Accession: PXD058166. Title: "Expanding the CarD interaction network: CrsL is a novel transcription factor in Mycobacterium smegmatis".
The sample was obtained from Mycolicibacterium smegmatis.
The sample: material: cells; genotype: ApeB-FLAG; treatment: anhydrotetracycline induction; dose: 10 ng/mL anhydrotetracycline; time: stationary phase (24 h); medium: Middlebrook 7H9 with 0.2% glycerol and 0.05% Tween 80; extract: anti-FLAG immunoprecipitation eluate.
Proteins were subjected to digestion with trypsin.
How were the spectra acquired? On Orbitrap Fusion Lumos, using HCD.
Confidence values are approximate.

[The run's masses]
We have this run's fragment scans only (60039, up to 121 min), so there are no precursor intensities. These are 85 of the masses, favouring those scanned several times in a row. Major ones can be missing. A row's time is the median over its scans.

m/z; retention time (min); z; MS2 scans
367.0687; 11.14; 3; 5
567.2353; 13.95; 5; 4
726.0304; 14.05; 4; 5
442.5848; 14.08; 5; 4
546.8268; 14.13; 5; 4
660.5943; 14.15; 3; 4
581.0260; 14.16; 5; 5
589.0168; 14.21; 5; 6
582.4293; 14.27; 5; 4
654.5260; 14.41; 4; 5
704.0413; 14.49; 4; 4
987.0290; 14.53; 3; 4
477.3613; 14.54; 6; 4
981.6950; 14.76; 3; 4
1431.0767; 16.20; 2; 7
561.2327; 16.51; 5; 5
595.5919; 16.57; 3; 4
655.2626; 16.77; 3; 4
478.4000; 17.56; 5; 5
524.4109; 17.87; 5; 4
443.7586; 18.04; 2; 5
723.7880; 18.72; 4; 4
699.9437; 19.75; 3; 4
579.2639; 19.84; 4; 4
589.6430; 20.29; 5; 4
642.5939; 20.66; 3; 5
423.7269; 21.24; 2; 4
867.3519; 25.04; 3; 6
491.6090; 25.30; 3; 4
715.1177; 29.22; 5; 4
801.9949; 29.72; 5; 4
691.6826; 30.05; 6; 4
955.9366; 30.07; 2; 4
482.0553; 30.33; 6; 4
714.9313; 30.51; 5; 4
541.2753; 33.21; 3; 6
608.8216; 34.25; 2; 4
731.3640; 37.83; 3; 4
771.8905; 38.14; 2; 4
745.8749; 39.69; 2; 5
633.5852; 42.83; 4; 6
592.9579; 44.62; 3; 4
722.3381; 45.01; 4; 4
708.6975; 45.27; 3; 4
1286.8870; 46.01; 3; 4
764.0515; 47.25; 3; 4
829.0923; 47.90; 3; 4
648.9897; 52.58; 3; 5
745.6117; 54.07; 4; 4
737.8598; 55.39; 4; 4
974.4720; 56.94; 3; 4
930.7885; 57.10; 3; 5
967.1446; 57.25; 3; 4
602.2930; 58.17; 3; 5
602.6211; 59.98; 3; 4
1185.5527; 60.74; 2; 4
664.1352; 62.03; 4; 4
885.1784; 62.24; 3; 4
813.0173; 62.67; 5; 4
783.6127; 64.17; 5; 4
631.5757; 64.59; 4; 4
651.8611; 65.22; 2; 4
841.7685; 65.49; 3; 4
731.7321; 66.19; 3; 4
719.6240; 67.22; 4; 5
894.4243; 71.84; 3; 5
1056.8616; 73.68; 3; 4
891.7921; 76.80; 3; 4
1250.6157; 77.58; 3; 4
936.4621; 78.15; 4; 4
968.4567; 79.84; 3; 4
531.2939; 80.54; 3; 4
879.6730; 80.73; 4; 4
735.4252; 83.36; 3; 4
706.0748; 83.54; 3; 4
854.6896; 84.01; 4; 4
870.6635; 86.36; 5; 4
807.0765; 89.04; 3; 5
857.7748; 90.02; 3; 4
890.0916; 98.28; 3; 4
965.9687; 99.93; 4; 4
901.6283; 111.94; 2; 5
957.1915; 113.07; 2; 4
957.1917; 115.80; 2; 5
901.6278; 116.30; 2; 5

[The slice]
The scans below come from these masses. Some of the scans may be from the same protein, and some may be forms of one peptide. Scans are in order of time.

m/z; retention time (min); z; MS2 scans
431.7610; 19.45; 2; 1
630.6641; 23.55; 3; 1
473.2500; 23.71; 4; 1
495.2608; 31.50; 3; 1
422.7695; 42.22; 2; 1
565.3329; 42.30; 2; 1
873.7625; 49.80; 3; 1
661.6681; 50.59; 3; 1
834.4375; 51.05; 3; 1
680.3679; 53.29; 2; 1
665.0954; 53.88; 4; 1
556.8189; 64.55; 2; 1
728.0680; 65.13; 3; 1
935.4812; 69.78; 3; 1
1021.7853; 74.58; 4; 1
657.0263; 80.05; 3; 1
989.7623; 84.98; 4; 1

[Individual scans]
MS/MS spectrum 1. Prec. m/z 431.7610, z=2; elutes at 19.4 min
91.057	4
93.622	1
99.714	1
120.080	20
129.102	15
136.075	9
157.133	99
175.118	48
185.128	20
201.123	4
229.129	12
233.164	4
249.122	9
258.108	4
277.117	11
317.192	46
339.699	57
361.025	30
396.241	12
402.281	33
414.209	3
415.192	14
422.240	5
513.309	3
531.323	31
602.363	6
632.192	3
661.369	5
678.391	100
Proposed sequence: AIFEVKR, 0.85
Fragment annotation:
m/z 120.080: imm F
m/z 157.133: a2+
m/z 175.118: y1+
m/z 185.128: b2+
m/z 249.122: internal FE-CO
m/z 277.117: internal FE
m/z 339.699: y5++
m/z 396.241: y6++
m/z 402.281: y3+
m/z 513.309: y4-H2O+
m/z 531.323: y4+
m/z 661.369: y5-NH3+
m/z 678.391: y5+

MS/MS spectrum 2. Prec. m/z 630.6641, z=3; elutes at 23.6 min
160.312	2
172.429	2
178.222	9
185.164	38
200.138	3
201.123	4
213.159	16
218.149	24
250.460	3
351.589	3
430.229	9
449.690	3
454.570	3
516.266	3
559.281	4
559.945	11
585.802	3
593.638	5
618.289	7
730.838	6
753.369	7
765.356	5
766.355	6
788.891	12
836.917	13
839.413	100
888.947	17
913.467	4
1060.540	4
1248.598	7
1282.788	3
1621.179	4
Proposed sequence: IVTATREPEKFGMPDAK, 0.99
Fragment annotation:
m/z 185.164: a2+
m/z 200.138: y2-H2O+
m/z 201.123: y2-NH3+
m/z 213.159: b2+
m/z 218.149: y2+
m/z 430.229: y4+
m/z 559.281: internal PEKFG
m/z 559.945: y15+++
m/z 618.289: y6+
m/z 753.369: y13++
m/z 765.356: y7+
m/z 788.891: y14++
m/z 836.917: b15++
m/z 839.413: y15++
m/z 888.947: y16++
m/z 1248.598: y11+

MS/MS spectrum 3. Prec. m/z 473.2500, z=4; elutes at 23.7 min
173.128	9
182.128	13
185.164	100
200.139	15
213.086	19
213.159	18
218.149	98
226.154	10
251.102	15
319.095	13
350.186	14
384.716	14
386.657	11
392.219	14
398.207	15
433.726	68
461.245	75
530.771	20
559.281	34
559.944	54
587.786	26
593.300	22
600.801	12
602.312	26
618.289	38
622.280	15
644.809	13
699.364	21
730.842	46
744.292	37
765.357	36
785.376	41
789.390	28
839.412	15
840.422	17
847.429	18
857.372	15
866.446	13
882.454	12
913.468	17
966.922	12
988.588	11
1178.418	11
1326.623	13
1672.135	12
Same neutral mass as scan 2, in a different charge state and at about the same time. Shared peaks include scan 2's b2+, y2+, y6+, y7+, y15++ and y15+++.
Proposed sequence: IVTATREPEKFGMPDAK, 0.90
Fragment annotation:
m/z 185.164: a2+
m/z 200.139: y2-H2O+
m/z 213.159: b2+
m/z 218.149: y2+
m/z 559.281: internal PEKFG
m/z 559.944: y15+++
m/z 618.289: y6+
m/z 765.357: y7+
m/z 839.412: y15++

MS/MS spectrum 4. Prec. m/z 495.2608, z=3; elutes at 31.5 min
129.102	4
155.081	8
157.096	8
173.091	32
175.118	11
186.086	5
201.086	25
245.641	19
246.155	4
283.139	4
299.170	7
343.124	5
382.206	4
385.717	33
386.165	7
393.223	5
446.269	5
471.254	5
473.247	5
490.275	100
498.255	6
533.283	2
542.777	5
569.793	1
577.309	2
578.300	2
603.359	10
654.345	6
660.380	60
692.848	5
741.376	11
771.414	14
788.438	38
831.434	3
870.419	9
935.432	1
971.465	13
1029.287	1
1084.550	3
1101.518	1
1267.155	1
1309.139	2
Proposed sequence: VGATALTESGVWHR, 0.99
Fragment annotation:
m/z 129.102: a2+
m/z 157.096: b2+
m/z 175.118: y1+
m/z 382.206: b5-H2O+
m/z 498.255: y3+
m/z 542.777: y9++
m/z 578.300: y10++
m/z 654.345: y5+
m/z 692.848: y13++
m/z 741.376: y6+
m/z 870.419: y7+
m/z 971.465: y8+
m/z 1084.550: y9+
Likely co-fragmented peptide: AEQGLPFAR (2+, m/z 494.76): b2+ 201.086, y2+ 246.155, b4+ 386.165, y3+ 393.223, y4+ 490.275, y5+ 603.359, y6+ 660.380, y7+ 788.438

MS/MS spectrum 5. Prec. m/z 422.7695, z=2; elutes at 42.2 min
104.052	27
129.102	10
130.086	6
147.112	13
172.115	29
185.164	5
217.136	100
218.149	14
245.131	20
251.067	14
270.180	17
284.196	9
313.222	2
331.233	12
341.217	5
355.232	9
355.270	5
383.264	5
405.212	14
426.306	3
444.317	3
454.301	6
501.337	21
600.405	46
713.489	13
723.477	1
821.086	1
Proposed sequence: MLVGLLAK, 0.99
Fragment annotation:
m/z 104.052: imm M
m/z 129.102: y1-H2O+
m/z 130.086: y1-NH3+
m/z 147.112: y1+
m/z 217.136: a2+
m/z 218.149: y2+
m/z 245.131: b2+
m/z 270.180: internal LVG
m/z 284.196: internal GLL
m/z 313.222: y3-H2O+
m/z 331.233: y3+
m/z 355.232: internal GLLA
m/z 383.264: internal LVGL
m/z 426.306: y4-H2O+
m/z 444.317: y4+
m/z 501.337: y5+
m/z 600.405: y6+
m/z 713.489: y7+

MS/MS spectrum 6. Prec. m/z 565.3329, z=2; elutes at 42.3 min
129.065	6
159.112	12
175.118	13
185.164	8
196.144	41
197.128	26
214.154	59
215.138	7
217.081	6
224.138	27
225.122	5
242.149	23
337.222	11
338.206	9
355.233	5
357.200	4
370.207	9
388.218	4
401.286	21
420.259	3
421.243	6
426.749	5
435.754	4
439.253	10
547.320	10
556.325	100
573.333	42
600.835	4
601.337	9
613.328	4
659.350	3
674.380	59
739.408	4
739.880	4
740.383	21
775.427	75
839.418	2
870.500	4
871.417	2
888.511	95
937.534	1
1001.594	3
Proposed sequence: QILTTGDLLR, 0.99
Fragment annotation:
m/z 175.118: y1+
m/z 197.128: internal LT-H2O
m/z 214.154: a2+
m/z 215.138: internal LT
m/z 224.138: b2-H2O+
m/z 225.122: b2-NH3+
m/z 242.149: b2+
m/z 337.222: b3-H2O+
m/z 338.206: b3-NH3+
m/z 355.233: b3+
m/z 388.218: y7++
m/z 401.286: y3+
m/z 435.754: y8-H2O++
m/z 439.253: b4-NH3+
m/z 556.325: precursor-H2O++
m/z 573.333: y5+
m/z 674.380: y6+
m/z 775.427: y7+
m/z 870.500: y8-H2O+
m/z 888.511: y8+
m/z 937.534: b9-H2O+
m/z 1001.594: y9+

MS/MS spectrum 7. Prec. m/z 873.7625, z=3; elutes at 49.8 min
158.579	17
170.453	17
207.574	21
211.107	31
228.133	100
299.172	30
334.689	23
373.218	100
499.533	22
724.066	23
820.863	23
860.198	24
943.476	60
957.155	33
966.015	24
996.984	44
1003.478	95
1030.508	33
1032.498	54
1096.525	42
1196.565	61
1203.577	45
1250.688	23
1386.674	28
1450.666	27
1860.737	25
Proposed sequence: VQAESVSGFETVSAHFPSGLTDPTR, 0.90
Fragment annotation:
m/z 211.107: b2-NH3+
m/z 228.133: b2+
m/z 299.172: b3+
m/z 373.218: y3+
m/z 943.476: y9+
m/z 1003.478: y19++
m/z 1096.525: y21++
m/z 1196.565: y23++

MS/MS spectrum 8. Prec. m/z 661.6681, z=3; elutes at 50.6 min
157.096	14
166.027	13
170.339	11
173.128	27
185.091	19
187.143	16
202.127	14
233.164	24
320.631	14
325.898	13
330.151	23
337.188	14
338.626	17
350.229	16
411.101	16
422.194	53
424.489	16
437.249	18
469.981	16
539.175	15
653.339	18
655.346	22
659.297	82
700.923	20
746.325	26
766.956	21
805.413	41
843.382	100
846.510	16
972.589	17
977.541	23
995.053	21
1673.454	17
Proposed sequence: FLFKLNVDYPSPEEER, 0.90
Fragment annotation:
m/z 157.096: internal PS-CO
m/z 185.091: internal PS
m/z 233.164: a2+
m/z 330.151: y5++
m/z 422.194: y7++
m/z 659.297: y5+
m/z 746.325: y6+
m/z 843.382: y7+
m/z 977.541: b8+

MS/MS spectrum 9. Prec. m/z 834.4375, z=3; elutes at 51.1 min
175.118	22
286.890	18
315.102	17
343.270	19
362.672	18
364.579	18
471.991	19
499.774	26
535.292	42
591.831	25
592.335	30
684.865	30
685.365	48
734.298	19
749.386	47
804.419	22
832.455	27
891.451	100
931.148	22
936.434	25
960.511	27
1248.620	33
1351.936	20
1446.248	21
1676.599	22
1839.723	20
Proposed sequence: HRLVLTYDALADEISSETVVNR, 0.90
Fragment annotation:
m/z 175.118: y1+
m/z 499.774: b8++
m/z 535.292: b9++
m/z 591.831: b10++
m/z 592.335: b10++ isotope
m/z 684.865: b12++
m/z 685.365: b12++ isotope
m/z 749.386: b13++
m/z 804.419: y7+
m/z 891.451: y8+

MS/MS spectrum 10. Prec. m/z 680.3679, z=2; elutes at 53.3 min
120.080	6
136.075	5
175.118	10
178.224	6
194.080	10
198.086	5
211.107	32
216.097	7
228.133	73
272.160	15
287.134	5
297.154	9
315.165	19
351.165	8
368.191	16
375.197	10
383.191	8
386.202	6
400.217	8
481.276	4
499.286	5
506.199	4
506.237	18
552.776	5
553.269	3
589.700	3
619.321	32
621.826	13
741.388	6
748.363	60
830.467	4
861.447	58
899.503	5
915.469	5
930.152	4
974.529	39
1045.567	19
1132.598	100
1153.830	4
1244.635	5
Proposed sequence: VQSALLEIMAER, 0.99
Fragment annotation:
m/z 175.118: y1+
m/z 198.086: internal QS-H2O
m/z 211.107: b2-NH3+
m/z 216.097: internal QS
m/z 228.133: b2+
m/z 272.160: internal SAL
m/z 287.134: y2-NH3+
m/z 297.154: b3-H2O+
m/z 315.165: b3+
m/z 368.191: b4-H2O+
m/z 375.197: y3+
m/z 386.202: b4+
m/z 400.217: internal QSAL
m/z 481.276: b5-H2O+
m/z 499.286: b5+
m/z 506.237: y4+
m/z 619.321: y5+
m/z 621.826: y11-H2O++
m/z 748.363: y6+
m/z 861.447: y7+
m/z 974.529: y8+
m/z 1045.567: y9+
m/z 1132.598: y10+

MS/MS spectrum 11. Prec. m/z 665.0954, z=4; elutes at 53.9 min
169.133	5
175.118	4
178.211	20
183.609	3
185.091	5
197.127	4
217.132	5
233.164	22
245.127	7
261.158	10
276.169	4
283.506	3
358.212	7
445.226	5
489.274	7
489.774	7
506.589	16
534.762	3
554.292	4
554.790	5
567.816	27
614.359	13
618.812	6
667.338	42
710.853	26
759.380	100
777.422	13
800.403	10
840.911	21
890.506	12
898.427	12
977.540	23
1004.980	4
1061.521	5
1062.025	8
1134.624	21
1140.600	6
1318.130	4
Compared with scan 8, the neutral mass is about 674.37 Da heavier. Recurring here: that scan's b8+. Shifted by that mass, divided by the ion's charge: scan 8's y5++ to 667.338 (y10++ here), y7++ to 759.380 (y12++ here).
Proposed sequence: FLFKLNVDYPSPEEEREIIYR, 0.99
Fragment annotation:
m/z 175.118: y1+
m/z 185.091: internal PS
m/z 233.164: a2+
m/z 261.158: b2+
m/z 276.169: internal FK
m/z 445.226: y10+++
m/z 489.274: b8++
m/z 489.774: y7++
m/z 506.589: y12+++
m/z 554.292: y8++
m/z 554.790: y8++ isotope
m/z 618.812: y9++
m/z 667.338: y10++
m/z 710.853: y11++
m/z 759.380: y12++
m/z 840.911: y13++
m/z 898.427: y14++
m/z 977.540: b8+
m/z 1004.980: y16++
m/z 1061.521: y17++
m/z 1062.025: y17++ isotope
m/z 1140.600: b9+

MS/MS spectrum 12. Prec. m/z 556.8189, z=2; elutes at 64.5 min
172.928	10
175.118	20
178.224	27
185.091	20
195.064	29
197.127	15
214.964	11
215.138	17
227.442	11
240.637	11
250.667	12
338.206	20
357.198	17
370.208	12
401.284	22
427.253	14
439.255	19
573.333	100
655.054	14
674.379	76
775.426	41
Compared with scan 6, the neutral mass is about 17.03 Da lighter. Recurring here: scan 6's y1+, y3+, y5+, y6+ and y7+. Moved by the same mass: that scan's b3+ to 338.206.
Proposed sequence: [Gln->pyro-Glu]-QILTTGDLLR, 0.99
Fragment annotation:
m/z 175.118: y1+
m/z 197.127: a2+
m/z 215.138: internal LT
m/z 338.206: b3+
m/z 401.284: y3+
m/z 439.255: b4+
m/z 573.333: y5+
m/z 674.379: y6+
m/z 775.426: y7+

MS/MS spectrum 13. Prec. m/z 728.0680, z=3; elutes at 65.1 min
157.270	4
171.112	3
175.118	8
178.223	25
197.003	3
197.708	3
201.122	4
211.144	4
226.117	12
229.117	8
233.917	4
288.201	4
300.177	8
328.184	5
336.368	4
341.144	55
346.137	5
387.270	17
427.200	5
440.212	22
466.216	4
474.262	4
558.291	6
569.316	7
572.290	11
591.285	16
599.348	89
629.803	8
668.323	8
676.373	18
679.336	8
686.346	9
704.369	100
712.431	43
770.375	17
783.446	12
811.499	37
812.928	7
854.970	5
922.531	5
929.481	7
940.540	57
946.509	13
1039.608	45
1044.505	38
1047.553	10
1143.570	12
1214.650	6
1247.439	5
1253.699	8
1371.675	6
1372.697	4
Proposed sequence: GRDYVIPQDVVEVIPDVLR, 0.99
Fragment annotation:
m/z 175.118: y1+
m/z 201.122: internal VE-CO
m/z 211.144: internal IP
m/z 226.117: internal PQ
m/z 229.117: internal VE
m/z 288.201: y2+
m/z 300.177: y5++
m/z 328.184: internal VVE
m/z 341.144: internal PQD
m/z 387.270: y3+
m/z 440.212: internal PQDV
m/z 572.290: b10++
m/z 591.285: b5+
m/z 599.348: y5+
m/z 668.323: internal PQDVVE
m/z 676.373: a6+
m/z 686.346: b12++
m/z 704.369: b6+
m/z 712.431: y6+
m/z 811.499: y7+
m/z 922.531: y8-H2O+
m/z 929.481: b8+
m/z 940.540: y8+
m/z 1039.608: y9+
m/z 1044.505: b9+
m/z 1143.570: b10+
m/z 1253.699: y11+
m/z 1371.675: b12+

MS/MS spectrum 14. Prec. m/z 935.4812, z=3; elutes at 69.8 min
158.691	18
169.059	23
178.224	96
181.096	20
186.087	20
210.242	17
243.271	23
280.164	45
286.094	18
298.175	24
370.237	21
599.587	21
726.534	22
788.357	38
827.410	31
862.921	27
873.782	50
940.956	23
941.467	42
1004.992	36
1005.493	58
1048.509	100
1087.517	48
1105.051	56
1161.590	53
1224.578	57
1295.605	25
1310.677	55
Proposed sequence: GQPTVLISGAGVAGTSLAHWLTEYGYR, 0.90
Fragment annotation:
m/z 169.059: b2-NH3+
m/z 186.087: b2+
m/z 280.164: internal PTV-H2O
m/z 298.175: internal PTV
m/z 788.357: y6+
m/z 827.410: y14++
m/z 862.921: y15++
m/z 873.782: y25+++
m/z 940.956: y17++
m/z 1004.992: y19++
m/z 1005.493: y19++ isotope
m/z 1048.509: y20++
m/z 1087.517: y8+
m/z 1105.051: y21++
m/z 1161.590: y22++
m/z 1224.578: y9+
m/z 1295.605: y10+

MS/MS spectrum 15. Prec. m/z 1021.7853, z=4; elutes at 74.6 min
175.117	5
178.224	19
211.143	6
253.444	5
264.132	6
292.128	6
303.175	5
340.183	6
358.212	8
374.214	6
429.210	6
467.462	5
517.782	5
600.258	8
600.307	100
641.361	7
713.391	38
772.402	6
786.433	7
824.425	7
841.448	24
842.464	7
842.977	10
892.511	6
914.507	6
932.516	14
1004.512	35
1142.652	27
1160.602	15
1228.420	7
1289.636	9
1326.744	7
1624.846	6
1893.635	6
Proposed sequence: KISIGGQTFPLPSPFLVMATQNPIEQEGVYQLPEAQR, 0.90
Fragment annotation:
m/z 175.117: y1+
m/z 211.143: internal PL
m/z 264.132: internal YQ-CO
m/z 292.128: internal YQ
m/z 303.175: y2+
m/z 340.183: internal PIE
m/z 358.212: internal FPL
m/z 374.214: y3+
m/z 429.210: internal PSPF
m/z 600.307: y5+
m/z 641.361: internal PSPFLV
m/z 713.391: y6+
m/z 824.425: y7-NH3+
m/z 841.448: y7+
m/z 842.464: b16++
m/z 914.507: b9-H2O+
m/z 932.516: b9+
m/z 1004.512: y8+
m/z 1142.652: b11+
m/z 1160.602: y10+
m/z 1289.636: y11+
m/z 1326.744: b13+

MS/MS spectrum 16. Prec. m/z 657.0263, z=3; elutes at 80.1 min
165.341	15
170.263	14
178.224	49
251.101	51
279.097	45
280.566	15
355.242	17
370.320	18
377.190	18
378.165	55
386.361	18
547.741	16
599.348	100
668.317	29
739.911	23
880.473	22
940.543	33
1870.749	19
Compared with scan 13, this peptide measures about 213.13 Da lighter. The peaks in common include scan 13's y5+ and y8+. Moved by the same mass: scan 13's b5+ to 378.165 (b3+ here).
Proposed sequence: DYVIPQDVVEVIPDVLR, 0.90
Fragment annotation:
m/z 251.101: a2+
m/z 279.097: b2+
m/z 378.165: b3+
m/z 599.348: y5+
m/z 739.911: y13++
m/z 940.543: y8+

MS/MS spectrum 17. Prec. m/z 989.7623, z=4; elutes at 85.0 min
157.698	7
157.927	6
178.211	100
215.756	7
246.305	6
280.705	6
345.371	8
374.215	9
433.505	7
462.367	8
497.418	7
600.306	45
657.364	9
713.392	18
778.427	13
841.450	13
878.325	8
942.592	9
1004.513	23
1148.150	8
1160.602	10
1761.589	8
Against scan 15, this peptide measures about 128.09 Da lighter. Recurring here: scan 15's y3+, y5+, y6+, y7+, y8+ and y10+.
Proposed sequence: ISIGGQTFPLPSPFLVMATQNPIEQEGVYQLPEAQR, 0.60
Fragment annotation:
m/z 374.215: y3+
m/z 600.306: y5+
m/z 713.392: y6+
m/z 841.450: y7+
m/z 1004.513: y8+
m/z 1160.602: y10+

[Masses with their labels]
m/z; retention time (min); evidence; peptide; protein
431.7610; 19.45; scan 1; AIFEVKR; AAA_3 ATPase associated with various cellular activities (I7FDE1)
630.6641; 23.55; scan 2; IVTATREPEKFGMPDAK; AAA_3 ATPase associated with various cellular activities (I7FDE1)
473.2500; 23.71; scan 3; IVTATREPEKFGMPDAK; AAA_3 ATPase associated with various cellular activities (I7FDE1)
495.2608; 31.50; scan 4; VGATALTESGVWHR; Mmpl (I7FWY3)
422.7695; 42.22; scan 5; MLVGLLAK; AAA_3 ATPase associated with various cellular activities (I7FDE1)
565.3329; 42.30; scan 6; QILTTGDLLR; AAA_3 ATPase associated with various cellular activities (I7FDE1)
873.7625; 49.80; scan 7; VQAESVSGFETVSAHFPSGLTDPTR; Mmpl (I7FWY3)
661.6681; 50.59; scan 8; FLFKLNVDYPSPEEER; AAA_3 ATPase associated with various cellular activities (I7FDE1)
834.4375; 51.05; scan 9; HRLVLTYDALADEISSETVVNR; AAA_3 ATPase associated with various cellular activities (I7FDE1)
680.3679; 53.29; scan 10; VQSALLEIMAER; AAA_3 ATPase associated with various cellular activities (I7FDE1)
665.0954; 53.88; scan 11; FLFKLNVDYPSPEEEREIIYR; AAA_3 ATPase associated with various cellular activities (I7FDE1)
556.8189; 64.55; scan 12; [Gln->pyro-Glu]-QILTTGDLLR; AAA_3 ATPase associated with various cellular activities (I7FDE1)
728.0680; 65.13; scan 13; GRDYVIPQDVVEVIPDVLR; AAA_3 ATPase associated with various cellular activities (I7FDE1)
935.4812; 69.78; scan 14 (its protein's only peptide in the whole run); GQPTVLISGAGVAGTSLAHWLTEYGYR; Monooxygenase FAD-binding protein (I7GAC0) (rests on one peptide)
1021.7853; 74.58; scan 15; KISIGGQTFPLPSPFLVMATQNPIEQEGVYQLPEAQR; AAA_3 ATPase associated with various cellular activities (I7FDE1)
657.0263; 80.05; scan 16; DYVIPQDVVEVIPDVLR; AAA_3 ATPase associated with various cellular activities (I7FDE1)
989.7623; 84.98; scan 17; ISIGGQTFPLPSPFLVMATQNPIEQEGVYQLPEAQR (uncertain); AAA_3 ATPase associated with various cellular activities (I7FDE1), if the peptide is right

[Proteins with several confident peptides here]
- Scans 1, 2, 3, 5, 6, 8, 9, 10, 11, 12, 13, 15 and 16: 11 peptides of AAA_3 ATPase associated with various cellular activities (MSMEI_3066, I7FDE1). These scans cover residues 55-61, 73-80, 159-207, 210-230, 240-249, 270-286 and 313-353 of its 387 residues. Scan 17 may belong here too.
- Scans 4 and 7: 2 peptides of Mmpl (MSMEI_0747, I7FWY3). These scans cover residues 329-342 and 384-408 of its 668 residues.